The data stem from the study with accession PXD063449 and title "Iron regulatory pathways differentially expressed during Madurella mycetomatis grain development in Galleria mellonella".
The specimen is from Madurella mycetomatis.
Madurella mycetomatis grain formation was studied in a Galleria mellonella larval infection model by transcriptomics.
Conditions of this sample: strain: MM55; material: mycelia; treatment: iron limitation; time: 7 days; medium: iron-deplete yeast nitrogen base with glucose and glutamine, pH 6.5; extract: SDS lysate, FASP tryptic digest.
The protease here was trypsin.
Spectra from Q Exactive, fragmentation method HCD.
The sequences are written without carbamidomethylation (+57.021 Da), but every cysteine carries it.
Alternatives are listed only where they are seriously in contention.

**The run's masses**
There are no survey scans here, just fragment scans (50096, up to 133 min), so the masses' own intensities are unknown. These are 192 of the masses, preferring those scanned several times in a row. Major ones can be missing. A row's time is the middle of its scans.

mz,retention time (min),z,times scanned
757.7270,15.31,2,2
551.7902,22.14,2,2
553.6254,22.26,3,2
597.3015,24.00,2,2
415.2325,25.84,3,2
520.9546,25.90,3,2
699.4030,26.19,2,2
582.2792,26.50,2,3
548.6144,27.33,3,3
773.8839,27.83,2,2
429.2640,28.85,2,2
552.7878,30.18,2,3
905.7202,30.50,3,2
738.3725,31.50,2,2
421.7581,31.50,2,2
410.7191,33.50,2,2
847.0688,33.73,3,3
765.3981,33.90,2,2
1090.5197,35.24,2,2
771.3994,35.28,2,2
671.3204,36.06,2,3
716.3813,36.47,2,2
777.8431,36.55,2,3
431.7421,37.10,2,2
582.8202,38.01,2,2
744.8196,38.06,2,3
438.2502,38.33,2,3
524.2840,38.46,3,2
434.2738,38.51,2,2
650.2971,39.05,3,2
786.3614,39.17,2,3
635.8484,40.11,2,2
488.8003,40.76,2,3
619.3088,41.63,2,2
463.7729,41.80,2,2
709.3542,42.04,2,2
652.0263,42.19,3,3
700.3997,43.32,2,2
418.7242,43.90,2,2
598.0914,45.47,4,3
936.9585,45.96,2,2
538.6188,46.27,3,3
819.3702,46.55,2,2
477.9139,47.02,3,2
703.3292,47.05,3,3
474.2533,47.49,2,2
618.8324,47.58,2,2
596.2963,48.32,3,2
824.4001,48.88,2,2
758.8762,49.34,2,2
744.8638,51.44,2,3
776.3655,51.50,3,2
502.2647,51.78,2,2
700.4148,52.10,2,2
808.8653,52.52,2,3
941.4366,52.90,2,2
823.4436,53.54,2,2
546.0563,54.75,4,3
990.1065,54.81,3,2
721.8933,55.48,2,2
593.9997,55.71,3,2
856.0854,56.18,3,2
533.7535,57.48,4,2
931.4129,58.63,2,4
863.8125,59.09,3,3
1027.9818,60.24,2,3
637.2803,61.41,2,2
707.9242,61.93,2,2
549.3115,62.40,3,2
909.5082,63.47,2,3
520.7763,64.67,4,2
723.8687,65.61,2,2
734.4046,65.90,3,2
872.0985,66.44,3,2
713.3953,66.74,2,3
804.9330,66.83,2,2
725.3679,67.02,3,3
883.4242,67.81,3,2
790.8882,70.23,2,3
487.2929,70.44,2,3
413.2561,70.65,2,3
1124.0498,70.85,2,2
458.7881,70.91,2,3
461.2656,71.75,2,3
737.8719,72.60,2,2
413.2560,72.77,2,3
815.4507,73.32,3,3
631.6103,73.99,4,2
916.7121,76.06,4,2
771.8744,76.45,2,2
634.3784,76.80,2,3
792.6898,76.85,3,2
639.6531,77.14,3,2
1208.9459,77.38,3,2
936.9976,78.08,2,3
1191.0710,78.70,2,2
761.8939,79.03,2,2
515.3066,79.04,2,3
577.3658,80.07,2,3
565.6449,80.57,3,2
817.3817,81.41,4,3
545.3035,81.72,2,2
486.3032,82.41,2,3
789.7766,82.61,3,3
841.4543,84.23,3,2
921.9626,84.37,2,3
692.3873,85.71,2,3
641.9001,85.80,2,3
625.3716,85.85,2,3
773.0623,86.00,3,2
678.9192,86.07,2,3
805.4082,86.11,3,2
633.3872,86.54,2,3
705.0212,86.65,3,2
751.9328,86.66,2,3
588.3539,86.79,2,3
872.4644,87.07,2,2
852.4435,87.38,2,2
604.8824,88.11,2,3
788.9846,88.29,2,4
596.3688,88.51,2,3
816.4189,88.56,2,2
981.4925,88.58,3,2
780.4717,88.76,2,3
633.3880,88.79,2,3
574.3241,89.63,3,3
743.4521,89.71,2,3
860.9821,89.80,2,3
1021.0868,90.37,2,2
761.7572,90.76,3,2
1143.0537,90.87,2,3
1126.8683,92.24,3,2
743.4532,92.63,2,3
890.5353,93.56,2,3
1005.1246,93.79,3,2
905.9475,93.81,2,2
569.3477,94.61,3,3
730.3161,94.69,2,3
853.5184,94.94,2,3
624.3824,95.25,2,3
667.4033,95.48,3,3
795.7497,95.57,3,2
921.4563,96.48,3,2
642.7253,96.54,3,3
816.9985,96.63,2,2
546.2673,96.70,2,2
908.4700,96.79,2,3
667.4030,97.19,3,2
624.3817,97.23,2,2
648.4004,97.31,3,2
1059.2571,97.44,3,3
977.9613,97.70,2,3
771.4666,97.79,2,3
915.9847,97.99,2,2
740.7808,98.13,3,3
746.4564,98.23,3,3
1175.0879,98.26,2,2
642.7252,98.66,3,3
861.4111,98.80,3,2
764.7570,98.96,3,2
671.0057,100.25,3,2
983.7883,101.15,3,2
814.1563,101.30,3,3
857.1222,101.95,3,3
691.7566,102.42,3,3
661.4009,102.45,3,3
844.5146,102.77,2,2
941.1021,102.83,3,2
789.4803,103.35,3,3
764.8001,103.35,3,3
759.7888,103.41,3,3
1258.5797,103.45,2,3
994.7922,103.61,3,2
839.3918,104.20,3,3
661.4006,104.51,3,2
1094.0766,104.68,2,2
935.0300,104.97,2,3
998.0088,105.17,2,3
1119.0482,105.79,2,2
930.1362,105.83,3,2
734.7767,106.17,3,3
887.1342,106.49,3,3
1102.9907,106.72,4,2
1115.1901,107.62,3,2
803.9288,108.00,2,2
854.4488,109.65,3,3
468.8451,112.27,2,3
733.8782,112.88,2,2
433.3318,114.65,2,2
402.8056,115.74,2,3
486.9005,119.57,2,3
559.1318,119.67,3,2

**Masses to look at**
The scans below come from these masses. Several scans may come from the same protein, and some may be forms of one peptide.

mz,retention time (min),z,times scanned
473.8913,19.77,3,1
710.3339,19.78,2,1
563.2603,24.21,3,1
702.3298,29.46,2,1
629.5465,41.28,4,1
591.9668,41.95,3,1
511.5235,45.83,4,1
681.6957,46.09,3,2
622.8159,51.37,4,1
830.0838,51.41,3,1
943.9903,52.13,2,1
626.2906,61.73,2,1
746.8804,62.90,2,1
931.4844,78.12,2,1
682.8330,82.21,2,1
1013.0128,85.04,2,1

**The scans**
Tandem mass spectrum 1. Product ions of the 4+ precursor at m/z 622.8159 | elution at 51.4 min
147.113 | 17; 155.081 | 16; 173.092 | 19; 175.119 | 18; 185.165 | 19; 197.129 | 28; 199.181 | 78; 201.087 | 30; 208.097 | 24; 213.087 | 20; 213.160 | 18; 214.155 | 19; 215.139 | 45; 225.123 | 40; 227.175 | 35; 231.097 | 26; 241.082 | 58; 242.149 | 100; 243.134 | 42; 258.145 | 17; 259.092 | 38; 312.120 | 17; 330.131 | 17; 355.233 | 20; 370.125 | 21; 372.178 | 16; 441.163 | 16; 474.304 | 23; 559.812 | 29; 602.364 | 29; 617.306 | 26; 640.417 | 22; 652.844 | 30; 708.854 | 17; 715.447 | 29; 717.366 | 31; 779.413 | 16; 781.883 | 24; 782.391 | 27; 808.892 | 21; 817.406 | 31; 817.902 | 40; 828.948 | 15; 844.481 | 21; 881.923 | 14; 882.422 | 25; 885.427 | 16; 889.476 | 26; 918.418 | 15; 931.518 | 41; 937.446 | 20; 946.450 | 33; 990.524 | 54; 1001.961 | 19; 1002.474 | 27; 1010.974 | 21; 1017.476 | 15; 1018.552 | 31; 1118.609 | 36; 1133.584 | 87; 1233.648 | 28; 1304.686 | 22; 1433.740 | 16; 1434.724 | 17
Labelled peaks: 147.11: y1+ +K, 889.48: y7+, 990.52: y8+ +T, 1118.61: y9+ +K, 559.81: y9++, 1233.65: y10+ +D, 1304.69: y11+ +A, 652.84: y11++, 1433.74: y12+ +E, 717.37: y12++, 781.88: y13++ +E, 817.41: y14++ +A, 881.92: y15++ +E, 946.45: y16++ +E, 1010.97: y17++ +E, 242.15: b2+ +LQ, 355.23: b3+ +L, 258.15: y2-H2O+, 708.85: y12-NH3++, 808.89: y14-NH3++, 937.45: y16-H2O++, 1001.96: y17-H2O++, 225.12: b2-NH3+, 214.16: a2+, 312.12: int(EEA-H2O), 330.13: int(EEA), 372.18: int(LEE), 782.39: y13++ 13C, 817.90: y14++ 13C, 882.42: y15++ 13C
Peptide: LQLLEEEAEEADKTLRETNEK [0.99]

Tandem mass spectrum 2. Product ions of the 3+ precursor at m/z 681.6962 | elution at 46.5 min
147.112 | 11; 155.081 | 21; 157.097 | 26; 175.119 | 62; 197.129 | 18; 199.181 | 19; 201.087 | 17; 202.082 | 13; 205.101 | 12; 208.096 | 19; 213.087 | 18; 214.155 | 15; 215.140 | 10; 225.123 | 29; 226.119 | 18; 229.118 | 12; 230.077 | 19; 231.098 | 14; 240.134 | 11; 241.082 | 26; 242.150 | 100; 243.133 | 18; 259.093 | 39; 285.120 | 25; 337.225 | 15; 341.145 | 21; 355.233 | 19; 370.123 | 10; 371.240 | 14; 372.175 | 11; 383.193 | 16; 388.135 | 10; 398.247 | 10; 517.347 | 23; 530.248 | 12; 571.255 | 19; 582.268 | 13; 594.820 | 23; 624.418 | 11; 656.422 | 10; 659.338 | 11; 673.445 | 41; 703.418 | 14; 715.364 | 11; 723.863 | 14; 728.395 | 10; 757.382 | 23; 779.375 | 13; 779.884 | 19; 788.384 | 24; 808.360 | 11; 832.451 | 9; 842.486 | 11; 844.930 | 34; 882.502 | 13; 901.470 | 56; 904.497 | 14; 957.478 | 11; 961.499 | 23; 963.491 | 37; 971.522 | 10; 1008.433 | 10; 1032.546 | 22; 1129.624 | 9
Labelled peaks: -
Peptide: unassigned

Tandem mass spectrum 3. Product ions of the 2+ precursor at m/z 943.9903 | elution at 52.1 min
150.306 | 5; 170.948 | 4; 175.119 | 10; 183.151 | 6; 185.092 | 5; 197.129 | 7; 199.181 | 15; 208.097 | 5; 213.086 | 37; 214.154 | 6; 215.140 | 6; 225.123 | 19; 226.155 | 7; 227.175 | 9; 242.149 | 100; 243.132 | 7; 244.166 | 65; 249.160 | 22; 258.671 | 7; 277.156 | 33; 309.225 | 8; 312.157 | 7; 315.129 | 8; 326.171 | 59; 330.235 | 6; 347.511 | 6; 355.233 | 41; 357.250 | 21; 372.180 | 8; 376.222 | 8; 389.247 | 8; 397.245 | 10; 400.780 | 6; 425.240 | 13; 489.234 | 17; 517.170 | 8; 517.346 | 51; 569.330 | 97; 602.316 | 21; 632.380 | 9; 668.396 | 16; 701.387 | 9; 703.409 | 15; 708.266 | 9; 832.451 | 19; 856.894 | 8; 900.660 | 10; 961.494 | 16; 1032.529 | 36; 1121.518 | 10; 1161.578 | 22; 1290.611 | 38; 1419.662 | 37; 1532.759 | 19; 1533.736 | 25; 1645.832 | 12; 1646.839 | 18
Relative to scan 1, this peptide measures about 601.27 Da lighter. Recurring here: scan 1's b2+ and b3+. Shifted by that mass: scan 1's y8+ to 389.25 (y3+ here), y9+ to 517.35 (y4+ here), y10+ to 632.38 (y5+ here), y11+ to 703.41 (y6+ here).
Labelled peaks: 175.12: y1+ +R, 389.25: y3+ +TL, 517.35: y4+ +K, 632.38: y5+ +D, 703.41: y6+ +A, 832.45: y7+ +E, 961.49: y8+ +E, 1032.53: y9+ +A, 1161.58: y10+ +E, 1290.61: y11+ +E, 1419.66: y12+ +E, 1532.76: y13+ +L, 1645.83: y14+ +L, 242.15: b2+ +LQ, 355.23: b3+ +L, 225.12: b2-NH3+, 214.15: a2+, 197.13: int(TL-H2O), 199.18: int(LL-CO), 215.14: int(TL), 227.18: int(LL), 243.13: int(LE), 1646.84: y14+ 13C
Peptide: LQLLEEEAEEADKTLR [0.99]

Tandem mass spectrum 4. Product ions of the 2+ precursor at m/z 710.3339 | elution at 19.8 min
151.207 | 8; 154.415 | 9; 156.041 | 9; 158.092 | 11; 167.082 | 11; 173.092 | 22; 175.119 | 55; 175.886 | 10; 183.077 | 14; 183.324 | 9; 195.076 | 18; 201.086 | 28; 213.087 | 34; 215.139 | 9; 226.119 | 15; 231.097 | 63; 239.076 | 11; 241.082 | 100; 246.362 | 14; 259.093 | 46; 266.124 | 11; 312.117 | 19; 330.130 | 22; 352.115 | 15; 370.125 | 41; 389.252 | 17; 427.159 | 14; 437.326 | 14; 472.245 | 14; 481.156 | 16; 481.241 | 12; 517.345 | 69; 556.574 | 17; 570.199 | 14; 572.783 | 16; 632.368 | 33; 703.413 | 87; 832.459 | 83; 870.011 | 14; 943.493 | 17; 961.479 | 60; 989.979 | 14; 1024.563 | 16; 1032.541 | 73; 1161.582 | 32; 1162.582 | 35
Compared with scan 3, the neutral mass is about 467.31 Da lighter. Shared peaks include that scan's y3+, y4+, y5+, y6+, y7+, y8+, y9+ and y10+.
Labelled peaks: 175.12: y1+ +R, 389.25: y3+ +TL, 517.35: y4+ +K, 632.37: y5+ +D, 703.41: y6+ +A, 832.46: y7+ +E, 961.48: y8+ +E, 1032.54: y9+ +A, 1161.58: y10+ +E, 259.09: b2+ +EE, 158.09: y1-NH3+, 943.49: y8-H2O+, 472.25: y8-H2O++, 572.78: y10-NH3++, 241.08: b2-H2O+, 370.13: b3-H2O+, 570.20: b5-H2O+, 231.10: a2+, 173.09: int(EA-CO), 183.08: int(EA-H2O), 201.09: int(EA), 215.14: int(TL), 312.12: int(EEA-H2O), 330.13: int(EEA), 1162.58: y10+ 13C
Peptide: EEEAEEADKTLR [0.99]

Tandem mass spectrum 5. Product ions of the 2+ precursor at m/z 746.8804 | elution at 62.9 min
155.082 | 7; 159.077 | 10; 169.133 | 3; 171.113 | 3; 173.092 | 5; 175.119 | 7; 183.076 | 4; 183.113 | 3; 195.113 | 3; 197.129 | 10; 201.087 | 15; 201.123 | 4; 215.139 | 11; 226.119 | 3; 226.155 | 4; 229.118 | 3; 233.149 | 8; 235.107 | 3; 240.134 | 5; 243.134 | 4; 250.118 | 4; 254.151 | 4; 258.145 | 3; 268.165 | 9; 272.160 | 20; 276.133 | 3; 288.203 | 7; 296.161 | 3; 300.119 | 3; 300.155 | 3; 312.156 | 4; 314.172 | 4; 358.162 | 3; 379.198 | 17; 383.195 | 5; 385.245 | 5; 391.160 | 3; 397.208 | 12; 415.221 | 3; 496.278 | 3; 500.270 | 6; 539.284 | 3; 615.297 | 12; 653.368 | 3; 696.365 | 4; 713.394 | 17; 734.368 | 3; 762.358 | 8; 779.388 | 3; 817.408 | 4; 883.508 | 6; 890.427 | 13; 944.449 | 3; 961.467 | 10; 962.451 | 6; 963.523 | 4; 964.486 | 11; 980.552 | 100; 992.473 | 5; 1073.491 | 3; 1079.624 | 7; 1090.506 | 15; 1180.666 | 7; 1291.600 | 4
Labelled peaks: 233.15: y2+ +TL, 258.15: b2+ +KE, 500.27: b4+ +LE, 615.30: b5+ +D, 762.36: b6+ +F, 890.43: b7+ +Q, 961.47: b8+ +A, 1090.51: b9+ +E, 215.14: y2-H2O+, 272.16: y3-H2O+, 385.25: y4-H2O+, 240.13: b2-H2O+, 944.45: b8-NH3+, 1073.49: b9-NH3+, 734.37: a6+, 296.16: int(AEI-H2O), 300.16: int(EIG), 314.17: int(AEI), 358.16: int(LED), 391.16: int(DFQ)
Peptide: KELEDFQAEIGTL [0.99]

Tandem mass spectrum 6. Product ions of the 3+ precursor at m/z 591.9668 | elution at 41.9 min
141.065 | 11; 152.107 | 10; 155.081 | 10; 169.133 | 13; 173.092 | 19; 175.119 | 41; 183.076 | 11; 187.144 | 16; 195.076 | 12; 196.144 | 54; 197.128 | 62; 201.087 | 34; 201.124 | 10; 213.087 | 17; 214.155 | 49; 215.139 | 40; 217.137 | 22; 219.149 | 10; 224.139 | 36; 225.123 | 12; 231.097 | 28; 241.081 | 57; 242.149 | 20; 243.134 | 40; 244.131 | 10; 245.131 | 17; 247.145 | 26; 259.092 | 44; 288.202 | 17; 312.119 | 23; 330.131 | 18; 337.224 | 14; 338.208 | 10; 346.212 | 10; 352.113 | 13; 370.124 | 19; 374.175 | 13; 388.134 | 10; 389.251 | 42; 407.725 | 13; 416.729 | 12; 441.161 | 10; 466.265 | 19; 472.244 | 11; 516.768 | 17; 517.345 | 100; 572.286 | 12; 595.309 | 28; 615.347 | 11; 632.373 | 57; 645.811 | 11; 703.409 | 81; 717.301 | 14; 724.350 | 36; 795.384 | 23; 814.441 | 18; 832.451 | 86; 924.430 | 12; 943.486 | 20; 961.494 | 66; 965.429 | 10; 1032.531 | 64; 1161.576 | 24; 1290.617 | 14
Compared with scan 3, the neutral mass is about 113.09 Da lighter. Shared peaks include scan 3's y4+, y5+, y6+, y7+, y8+, y9+, y10+ and y11+. Shifted by that mass: that scan's b3+ to 242.15 (b2+ here).
Labelled peaks: 175.12: y1+ +R, 288.20: y2+ +L, 389.25: y3+ +T, 517.35: y4+ +K, 632.37: y5+ +D, 703.41: y6+ +A, 832.45: y7+ +E, 416.73: y7++, 961.49: y8+ +E, 1032.53: y9+ +A, 516.77: y9++, 1161.58: y10+ +E, 1290.62: y11+ +E, 645.81: y11++, 242.15: b2+ +QL, 615.35: y5-NH3+, 814.44: y7-H2O+, 407.73: y7-H2O++, 943.49: y8-H2O+, 472.24: y8-H2O++, 572.29: y10-H2O++, 224.14: b2-H2O+, 225.12: b2-NH3+, 337.22: b3-H2O+, 338.21: b3-NH3+, 466.27: b4-H2O+, 595.31: b5-H2O+, 724.35: b6-H2O+, 795.38: b7-H2O+, 924.43: b8-H2O+, 214.16: a2+, 173.09: int(EA-CO), 183.08: int(EA-H2O), 187.14: int(TL-CO), 197.13: int(TL-H2O), 201.09: int(EA), 215.14: int(TL), 231.10: int(EE-CO), 241.08: int(EE-H2O), 243.13: int(LE), 244.13: int(DK), 259.09: int(EE), 312.12: int(EEA-H2O), 330.13: int(EEA), 370.12: int(EEE-H2O), 388.13: int(EEE)
Peptide: QLLEEEAEEADKTLR [0.99]

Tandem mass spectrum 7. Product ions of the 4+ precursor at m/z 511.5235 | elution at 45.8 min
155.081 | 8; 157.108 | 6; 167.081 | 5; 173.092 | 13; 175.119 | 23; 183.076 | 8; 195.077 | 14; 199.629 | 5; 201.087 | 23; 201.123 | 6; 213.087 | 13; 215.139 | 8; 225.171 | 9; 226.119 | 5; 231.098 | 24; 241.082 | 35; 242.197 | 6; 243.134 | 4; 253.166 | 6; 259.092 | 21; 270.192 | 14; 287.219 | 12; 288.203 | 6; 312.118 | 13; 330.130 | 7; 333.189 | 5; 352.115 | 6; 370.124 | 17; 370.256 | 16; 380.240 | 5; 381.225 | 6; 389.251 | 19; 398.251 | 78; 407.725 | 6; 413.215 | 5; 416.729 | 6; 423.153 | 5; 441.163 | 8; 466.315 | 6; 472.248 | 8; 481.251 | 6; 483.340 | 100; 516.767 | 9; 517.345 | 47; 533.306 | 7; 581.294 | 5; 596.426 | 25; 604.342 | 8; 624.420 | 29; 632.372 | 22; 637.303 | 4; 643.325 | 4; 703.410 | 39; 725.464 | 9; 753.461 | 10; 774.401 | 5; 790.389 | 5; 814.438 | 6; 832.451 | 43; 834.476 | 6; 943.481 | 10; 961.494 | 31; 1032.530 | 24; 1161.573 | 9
Relative to scan 3, the neutral mass is about 156.10 Da heavier. Shared peaks include that scan's y3+, y4+, y5+, y6+, y7+, y8+, y9+ and y10+. Moved by the same mass: scan 3's b2+ to 398.25 (b3+ here).
Labelled peaks: 175.12: y1+ +R, 288.20: y2+ +L, 389.25: y3+ +T, 517.35: y4+ +K, 632.37: y5+ +D, 703.41: y6+ +A, 832.45: y7+ +E, 416.73: y7++, 961.49: y8+ +E, 481.25: y8++, 1032.53: y9+ +A, 516.77: y9++, 1161.57: y10+ +E, 581.29: y10++, 270.19: b2+ +RL, 398.25: b3+ +Q, 199.63: b3++, 624.42: b5+ +LL, 753.46: b6+ +E, 157.11: y1-H2O+, 814.44: y7-H2O+, 407.73: y7-H2O++, 943.48: y8-H2O+, 472.25: y8-H2O++, 637.30: y11-NH3++, 253.17: b2-NH3+, 380.24: b3-H2O+, 381.23: b3-NH3+, 242.20: a2+, 370.26: a3+, 596.43: a5+, 725.46: a6+, 173.09: int(EA-CO), 183.08: int(EA-H2O), 201.09: int(EA), 215.14: int(TL), 231.10: int(EE-CO), 241.08: int(EE-H2O), 243.13: int(LE), 259.09: int(EE), 312.12: int(EEA-H2O), 330.13: int(EEA)
Peptide: RLQLLEEEAEEADKTLR [0.99]

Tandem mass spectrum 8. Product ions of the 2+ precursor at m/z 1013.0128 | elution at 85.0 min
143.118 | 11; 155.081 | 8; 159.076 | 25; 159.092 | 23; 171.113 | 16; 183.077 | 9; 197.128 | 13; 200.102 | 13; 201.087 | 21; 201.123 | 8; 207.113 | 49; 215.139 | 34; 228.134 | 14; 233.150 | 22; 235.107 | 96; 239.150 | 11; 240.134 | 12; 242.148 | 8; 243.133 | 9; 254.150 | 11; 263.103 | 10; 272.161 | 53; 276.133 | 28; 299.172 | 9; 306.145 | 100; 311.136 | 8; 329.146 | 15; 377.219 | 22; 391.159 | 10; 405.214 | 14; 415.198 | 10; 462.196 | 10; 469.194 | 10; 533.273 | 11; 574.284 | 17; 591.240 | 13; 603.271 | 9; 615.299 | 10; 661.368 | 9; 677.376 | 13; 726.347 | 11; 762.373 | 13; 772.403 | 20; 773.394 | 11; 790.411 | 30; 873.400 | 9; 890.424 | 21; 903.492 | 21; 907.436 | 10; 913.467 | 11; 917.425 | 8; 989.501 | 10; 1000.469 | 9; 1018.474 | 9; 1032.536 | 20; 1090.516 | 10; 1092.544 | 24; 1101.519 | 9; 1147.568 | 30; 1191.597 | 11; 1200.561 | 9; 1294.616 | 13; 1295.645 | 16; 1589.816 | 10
Against scan 5, the neutral mass is about 532.26 Da heavier. Recurring here: that scan's y2+. Shifted by that mass: that scan's b2+ to 790.41 (b7+ here), b4+ to 1032.54 (b9+ here), b5+ to 1147.57 (b10+ here).
Labelled peaks: 233.15: y2+ +TL, 235.11: b2+ +YA, 306.15: b3+ +A, 405.21: b4+ +V, 533.27: b5+ +Q, 661.37: b6+ +K, 790.41: b7+ +E, 903.49: b8+ +L, 1032.54: b9+ +E, 1147.57: b10+ +D, 574.28: b10++, 215.14: y2-H2O+, 272.16: y3-H2O+, 772.40: b7-H2O+, 207.11: a2+, 377.22: a4+, 143.12: int(AV-CO), 159.08: int(GT), 171.11: int(AV), 183.08: int(AE-H2O), 200.10: int(QA), 201.09: int(AE), 228.13: int(VQ), 242.15: int(AAV), 243.13: int(EL), 263.10: int(DF), 276.13: int(FQ), 299.17: int(AVQ), 311.14: int(QAE-H2O), 329.15: int(QAE), 391.16: int(DFQ), 462.20: int(DFQA)
Peptide: YAAVQKELEDFQAEIGTL [0.99]

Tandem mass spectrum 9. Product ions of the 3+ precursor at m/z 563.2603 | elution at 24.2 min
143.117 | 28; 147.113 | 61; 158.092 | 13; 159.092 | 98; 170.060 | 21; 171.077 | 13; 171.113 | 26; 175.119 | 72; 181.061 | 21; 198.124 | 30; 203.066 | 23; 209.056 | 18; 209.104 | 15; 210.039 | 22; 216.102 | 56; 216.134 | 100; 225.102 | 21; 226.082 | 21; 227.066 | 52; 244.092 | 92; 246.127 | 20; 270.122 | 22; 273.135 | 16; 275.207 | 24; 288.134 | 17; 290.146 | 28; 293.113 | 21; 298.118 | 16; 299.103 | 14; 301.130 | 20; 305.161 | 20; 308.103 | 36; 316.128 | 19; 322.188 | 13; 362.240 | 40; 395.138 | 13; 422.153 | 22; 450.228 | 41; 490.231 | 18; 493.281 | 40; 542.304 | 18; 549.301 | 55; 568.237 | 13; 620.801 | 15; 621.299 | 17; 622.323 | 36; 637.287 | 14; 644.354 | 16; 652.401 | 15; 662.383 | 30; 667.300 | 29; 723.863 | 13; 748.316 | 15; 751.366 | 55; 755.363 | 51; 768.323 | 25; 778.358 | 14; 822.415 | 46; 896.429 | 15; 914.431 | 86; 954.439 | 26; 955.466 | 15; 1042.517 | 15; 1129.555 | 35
Labelled peaks: 147.11: y1+ +K, 275.21: y2+ +K, 362.24: y3+ +S, 493.28: y4+ +M, 622.32: y5+ +E, 751.37: y6+ +E, 914.43: y7+ +Y, 1042.52: y8+ +K, 1129.56: y9+ +S, 244.09: b2+ +DQ, 620.80: y10-H2O++, 778.36: y12-NH3++, 226.08: b2-H2O+, 227.07: b2-NH3+, 422.15: int(YEE), 159.09: immonium W, 621.30: y10-H2O++ 13C
Peptide: DQWESKYEEMSKK [0.99]

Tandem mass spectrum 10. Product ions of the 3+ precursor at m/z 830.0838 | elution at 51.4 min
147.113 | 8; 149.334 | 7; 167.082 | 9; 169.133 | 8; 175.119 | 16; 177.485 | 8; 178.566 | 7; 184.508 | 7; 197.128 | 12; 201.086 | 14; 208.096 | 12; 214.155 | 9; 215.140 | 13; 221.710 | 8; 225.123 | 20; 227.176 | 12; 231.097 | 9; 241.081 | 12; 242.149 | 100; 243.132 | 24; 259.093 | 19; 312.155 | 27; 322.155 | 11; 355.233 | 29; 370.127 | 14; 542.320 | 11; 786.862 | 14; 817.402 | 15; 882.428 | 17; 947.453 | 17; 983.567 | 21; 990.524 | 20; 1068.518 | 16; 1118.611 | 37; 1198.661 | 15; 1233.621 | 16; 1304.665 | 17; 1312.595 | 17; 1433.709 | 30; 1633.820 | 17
Same neutral mass as scan 1, in a different charge state and at about the same time. Shared peaks include that scan's b3+, y1+, y8+, y9+, y10+, y11+, y12+ and y14++.
Labelled peaks: 147.11: y1+ +K, 990.52: y8+, 1118.61: y9+ +K, 1233.62: y10+ +D, 1304.67: y11+ +A, 1433.71: y12+ +E, 1633.82: y14+ +AE, 817.40: y14++, 242.15: b2+ +LQ, 355.23: b3+ +L, 225.12: b2-NH3+, 214.16: a2+, 197.13: int(TL-H2O), 201.09: int(EA), 215.14: int(TL), 227.18: int(LL), 231.10: int(ET), 241.08: int(EE-H2O), 243.13: int(LE), 259.09: int(EE)
Peptide: LQLLEEEAEEADKTLRETNEK [0.90]

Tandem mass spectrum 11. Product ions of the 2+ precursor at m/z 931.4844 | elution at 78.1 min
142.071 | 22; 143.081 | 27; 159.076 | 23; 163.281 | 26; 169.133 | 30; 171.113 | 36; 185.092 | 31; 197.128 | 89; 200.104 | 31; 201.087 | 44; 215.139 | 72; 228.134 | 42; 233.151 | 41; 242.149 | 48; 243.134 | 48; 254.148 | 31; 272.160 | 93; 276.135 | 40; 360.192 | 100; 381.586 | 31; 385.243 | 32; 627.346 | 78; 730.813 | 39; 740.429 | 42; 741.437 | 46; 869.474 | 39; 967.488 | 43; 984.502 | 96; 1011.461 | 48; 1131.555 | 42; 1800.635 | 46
Compared with scan 8, the neutral mass is about 163.06 Da lighter. Shared peaks include scan 8's y2+. Shifted by that mass: that scan's b7+ to 627.35 (b6+ here), b8+ to 740.43 (b7+ here), b9+ to 869.47 (b8+ here), b10+ to 984.50 (b9+ here).
Labelled peaks: 233.15: y2+ +TL, 143.08: b2+ +AA, 242.15: b3+ +V, 627.35: b6+ +QKE, 740.43: b7+ +L, 869.47: b8+ +E, 984.50: b9+ +D, 1131.56: b10+ +F, 215.14: y2-H2O+, 272.16: y3-H2O+, 385.24: y4-H2O+, 967.49: b9-NH3+, 159.08: int(GT), 171.11: int(AV), 200.10: int(QA), 201.09: int(AE), 228.13: int(VQ), 243.13: int(EL), 276.14: int(FQ)
Peptide: AAVQKELEDFQAEIGTL [0.99]

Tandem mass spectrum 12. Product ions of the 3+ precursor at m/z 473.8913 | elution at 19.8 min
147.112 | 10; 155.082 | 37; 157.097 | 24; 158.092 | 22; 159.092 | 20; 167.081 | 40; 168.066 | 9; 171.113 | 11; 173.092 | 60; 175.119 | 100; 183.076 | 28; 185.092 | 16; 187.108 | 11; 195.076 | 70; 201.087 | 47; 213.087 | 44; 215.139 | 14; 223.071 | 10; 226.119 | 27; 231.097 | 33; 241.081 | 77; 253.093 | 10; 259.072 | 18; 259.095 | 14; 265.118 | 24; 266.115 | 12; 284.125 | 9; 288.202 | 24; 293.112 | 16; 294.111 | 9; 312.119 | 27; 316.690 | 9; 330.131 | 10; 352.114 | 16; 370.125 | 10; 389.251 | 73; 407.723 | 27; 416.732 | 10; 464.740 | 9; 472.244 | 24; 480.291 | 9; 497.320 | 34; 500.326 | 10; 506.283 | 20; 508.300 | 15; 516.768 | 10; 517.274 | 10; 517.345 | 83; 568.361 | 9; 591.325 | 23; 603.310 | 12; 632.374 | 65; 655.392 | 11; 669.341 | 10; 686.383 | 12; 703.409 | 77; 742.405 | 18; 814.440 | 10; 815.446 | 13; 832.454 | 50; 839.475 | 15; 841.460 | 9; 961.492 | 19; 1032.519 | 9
The same neutral mass as scan 4, in a different charge state and at about the same time. Shared peaks include that scan's y1+, y3+, y4+, y5+, y6+, y7+, y8+ and y9+.
Labelled peaks: 175.12: y1+ +R, 288.20: y2+ +L, 389.25: y3+ +T, 517.35: y4+ +K, 632.37: y5+ +D, 316.69: y5++, 703.41: y6+ +A, 832.45: y7+ +E, 416.73: y7++, 961.49: y8+ +E, 1032.52: y9+ +A, 516.77: y9++, 259.10: b2+ +EE, 158.09: y1-NH3+, 500.33: y4-NH3+, 686.38: y6-NH3+, 814.44: y7-H2O+, 407.72: y7-H2O++, 472.24: y8-H2O++, 241.08: b2-H2O+, 370.13: b3-H2O+, 231.10: a2+, 173.09: int(EA-CO), 183.08: int(EA-H2O), 201.09: int(EA), 215.14: int(TL), 312.12: int(EEA-H2O), 330.13: int(EEA), 517.27: y9++ 13C
Peptide: EEEAEEADKTLR [0.99]

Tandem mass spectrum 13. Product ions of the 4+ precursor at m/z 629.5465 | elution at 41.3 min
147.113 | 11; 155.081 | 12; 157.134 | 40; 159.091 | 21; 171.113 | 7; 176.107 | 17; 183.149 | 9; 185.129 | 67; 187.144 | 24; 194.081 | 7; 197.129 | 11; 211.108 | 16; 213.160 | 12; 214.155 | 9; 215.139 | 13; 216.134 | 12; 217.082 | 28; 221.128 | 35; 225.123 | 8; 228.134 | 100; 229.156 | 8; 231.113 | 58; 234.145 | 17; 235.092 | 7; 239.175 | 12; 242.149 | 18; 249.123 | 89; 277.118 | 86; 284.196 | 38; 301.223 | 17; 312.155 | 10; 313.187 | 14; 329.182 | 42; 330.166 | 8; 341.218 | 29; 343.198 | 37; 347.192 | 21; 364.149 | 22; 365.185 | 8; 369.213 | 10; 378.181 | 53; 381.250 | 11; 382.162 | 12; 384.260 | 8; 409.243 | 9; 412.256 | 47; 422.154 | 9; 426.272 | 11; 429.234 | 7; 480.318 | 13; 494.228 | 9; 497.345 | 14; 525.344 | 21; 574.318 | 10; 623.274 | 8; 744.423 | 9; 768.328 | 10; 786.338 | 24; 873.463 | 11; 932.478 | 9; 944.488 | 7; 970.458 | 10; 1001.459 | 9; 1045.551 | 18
Labelled peaks: 147.11: y1+ +K, 234.15: y2+ +S, 365.19: y3+ +M, 494.23: y4+ +E, 623.27: y5+ +E, 786.34: y6+ +Y, 1001.46: y8+ +SK, 228.13: b2+ +VQ, 412.26: b4+ +AL, 216.13: y2-H2O+, 768.33: y6-H2O+, 211.11: b2-NH3+, 384.26: a4+, 313.19: int(QAL), 422.15: int(YEE), 159.09: immonium W
Peptide: VQALEQERDQWESKYEEMSK via the M+2 peak [0.90]

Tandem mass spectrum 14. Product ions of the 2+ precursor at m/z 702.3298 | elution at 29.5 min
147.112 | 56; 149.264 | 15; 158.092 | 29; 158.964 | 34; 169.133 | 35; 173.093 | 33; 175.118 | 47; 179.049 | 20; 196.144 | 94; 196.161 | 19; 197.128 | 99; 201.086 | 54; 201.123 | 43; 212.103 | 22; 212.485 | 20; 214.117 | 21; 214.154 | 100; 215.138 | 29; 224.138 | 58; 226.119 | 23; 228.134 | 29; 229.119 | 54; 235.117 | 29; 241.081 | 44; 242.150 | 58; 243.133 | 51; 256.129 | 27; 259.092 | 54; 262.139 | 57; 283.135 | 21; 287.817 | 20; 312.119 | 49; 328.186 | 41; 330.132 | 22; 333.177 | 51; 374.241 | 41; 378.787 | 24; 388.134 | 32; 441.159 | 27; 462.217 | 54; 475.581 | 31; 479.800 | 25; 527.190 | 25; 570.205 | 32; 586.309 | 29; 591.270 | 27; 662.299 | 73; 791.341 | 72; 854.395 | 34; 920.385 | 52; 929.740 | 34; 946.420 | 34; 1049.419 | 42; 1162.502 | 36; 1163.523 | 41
Against scan 6, this peptide measures about 370.23 Da lighter. The peaks in common include scan 6's b2+. Moved by the same mass: scan 6's y4+ to 147.11 (y1+ here), y5+ to 262.14 (y2+ here), y6+ to 333.18 (y3+ here), y7+ to 462.22 (y4+ here), y8+ to 591.27 (y5+ here).
Labelled peaks: 147.11: y1+ +K, 262.14: y2+ +D, 333.18: y3+ +A, 462.22: y4+ +E, 591.27: y5+ +E, 662.30: y6+ +A, 791.34: y7+ +E, 920.39: y8+ +E, 1049.42: y9+ +E, 1162.50: y10+ +L, 242.15: b2+ +QL, 224.14: b2-H2O+, 214.15: a2+, 388.13: int(EEE)
Peptide: QLLEEEAEEADK [0.99]

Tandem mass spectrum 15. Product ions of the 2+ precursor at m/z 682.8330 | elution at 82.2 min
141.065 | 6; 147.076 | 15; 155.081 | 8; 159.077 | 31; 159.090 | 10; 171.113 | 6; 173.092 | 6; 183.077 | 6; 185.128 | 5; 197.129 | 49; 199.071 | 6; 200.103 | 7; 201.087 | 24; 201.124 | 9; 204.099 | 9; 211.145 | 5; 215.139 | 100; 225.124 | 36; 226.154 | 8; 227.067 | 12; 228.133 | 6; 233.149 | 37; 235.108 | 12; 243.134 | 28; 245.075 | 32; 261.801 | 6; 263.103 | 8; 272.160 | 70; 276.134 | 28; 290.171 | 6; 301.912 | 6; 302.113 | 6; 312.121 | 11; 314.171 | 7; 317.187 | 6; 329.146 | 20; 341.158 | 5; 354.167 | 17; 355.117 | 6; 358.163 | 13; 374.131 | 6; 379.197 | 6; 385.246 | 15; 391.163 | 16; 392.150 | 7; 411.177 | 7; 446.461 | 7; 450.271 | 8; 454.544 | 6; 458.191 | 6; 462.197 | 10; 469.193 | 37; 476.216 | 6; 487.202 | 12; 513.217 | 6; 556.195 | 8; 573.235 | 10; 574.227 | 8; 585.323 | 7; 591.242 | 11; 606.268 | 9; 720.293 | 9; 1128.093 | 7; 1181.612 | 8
Compared with scan 11, this peptide measures about 497.30 Da lighter. Shared peaks include that scan's y2+. Moved by the same mass: that scan's b7+ to 243.13 (b2+ here), b9+ to 487.20 (b4+ here).
Labelled peaks: 233.15: y2+ +TL, 290.17: y3+ +G, 243.13: b2+ +EL, 487.20: b4+ +ED, 272.16: y3-H2O+, 385.25: y4-H2O+, 585.32: y6-H2O+, 225.12: b2-H2O+, 354.17: b3-H2O+, 469.19: b4-H2O+, 215.14: a2+, 314.17: int(AEI), 329.15: int(QAE), 358.16: int(LED), 391.16: int(DFQ), 462.20: int(DFQA), 476.22: int(FQAE)
Peptide: ELEDFQAEIGTL [0.80]

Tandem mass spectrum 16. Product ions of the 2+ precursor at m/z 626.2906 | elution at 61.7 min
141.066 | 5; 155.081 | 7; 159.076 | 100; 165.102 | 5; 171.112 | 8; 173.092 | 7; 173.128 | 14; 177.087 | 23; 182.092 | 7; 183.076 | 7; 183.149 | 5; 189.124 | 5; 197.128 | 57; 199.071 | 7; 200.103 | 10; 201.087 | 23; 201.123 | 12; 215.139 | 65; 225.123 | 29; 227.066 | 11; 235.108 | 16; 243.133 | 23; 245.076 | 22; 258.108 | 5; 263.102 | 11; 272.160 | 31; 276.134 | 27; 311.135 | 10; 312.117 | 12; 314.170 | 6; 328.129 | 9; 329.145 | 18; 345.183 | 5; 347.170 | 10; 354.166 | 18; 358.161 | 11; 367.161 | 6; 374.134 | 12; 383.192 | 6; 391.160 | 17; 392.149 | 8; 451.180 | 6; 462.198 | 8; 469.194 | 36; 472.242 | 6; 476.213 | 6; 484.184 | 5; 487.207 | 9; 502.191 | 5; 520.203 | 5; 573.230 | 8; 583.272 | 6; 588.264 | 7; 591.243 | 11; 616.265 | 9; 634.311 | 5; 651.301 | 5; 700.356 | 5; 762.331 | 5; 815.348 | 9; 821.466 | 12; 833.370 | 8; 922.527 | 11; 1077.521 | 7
Labelled peaks: 177.09: y2+ +GT, 243.13: b2+ +EL, 487.21: b4+ +ED, 762.33: b6+ +FQ, 833.37: b7+ +A, 159.08: y2-H2O+, 272.16: y3-H2O+, 472.24: y5-H2O+, 225.12: b2-H2O+, 354.17: b3-H2O+, 469.19: b4-H2O+, 616.27: b5-H2O+, 815.35: b7-H2O+, 215.14: a2+, 171.11: int(IG), 173.09: int(AE-CO), 183.08: int(AE-H2O), 200.10: int(QA), 201.09: int(AE), 227.07: int(ED-H2O), 235.11: int(DF-CO), 245.08: int(ED), 263.10: int(DF), 276.13: int(FQ), 311.14: int(QAE-H2O), 314.17: int(AEI), 329.15: int(QAE), 347.17: int(FQA), 358.16: int(LED), 374.13: int(EDF-H2O), 391.16: int(DFQ), 392.15: int(EDF), 462.20: int(DFQA), 476.21: int(FQAE), 520.20: int(EDFQ)
Peptide: ELEDFQAEIGT [0.99]

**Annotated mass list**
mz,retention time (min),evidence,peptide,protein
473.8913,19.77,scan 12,EEEAEEADKTLR,Tropomyosin-1 (A0A175W2K5)
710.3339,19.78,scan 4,EEEAEEADKTLR,Tropomyosin-1 (A0A175W2K5)
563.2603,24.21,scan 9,DQWESKYEEMSKK,Tropomyosin-1 (A0A175W2K5)
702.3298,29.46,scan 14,QLLEEEAEEADK,Tropomyosin-1 (A0A175W2K5)
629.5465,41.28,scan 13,VQALEQERDQWESKYEEMSK via the M+2 peak,Tropomyosin-1 (A0A175W2K5)
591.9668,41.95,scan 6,QLLEEEAEEADKTLR,Tropomyosin-1 (A0A175W2K5)
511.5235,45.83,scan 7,RLQLLEEEAEEADKTLR,Tropomyosin-1 (A0A175W2K5)
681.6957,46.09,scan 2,unknown,-
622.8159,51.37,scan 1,LQLLEEEAEEADKTLRETNEK,Tropomyosin-1 (A0A175W2K5)
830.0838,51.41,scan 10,LQLLEEEAEEADKTLRETNEK,Tropomyosin-1 (A0A175W2K5)
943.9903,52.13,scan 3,LQLLEEEAEEADKTLR,Tropomyosin-1 (A0A175W2K5)
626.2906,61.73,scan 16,ELEDFQAEIGT,Tropomyosin-1 (A0A175W2K5)
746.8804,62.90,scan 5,KELEDFQAEIGTL,Tropomyosin-1 (A0A175W2K5)
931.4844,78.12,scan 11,AAVQKELEDFQAEIGTL,Tropomyosin-1 (A0A175W2K5)
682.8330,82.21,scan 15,ELEDFQAEIGTL (uncertain),"Tropomyosin-1 (A0A175W2K5), if the peptide is right"
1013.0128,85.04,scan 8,YAAVQKELEDFQAEIGTL,Tropomyosin-1 (A0A175W2K5)

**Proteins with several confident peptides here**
- Scans 1, 3, 4, 5, 6, 7, 8, 9, 10, 11, 12, 13, 14 and 16: 12 peptides of Tropomyosin-1 (MMYC01_205753, A0A175W2K5). These scans cover residues 87-108 and 123-161 of its 161 residues. Scan 15 may belong here too.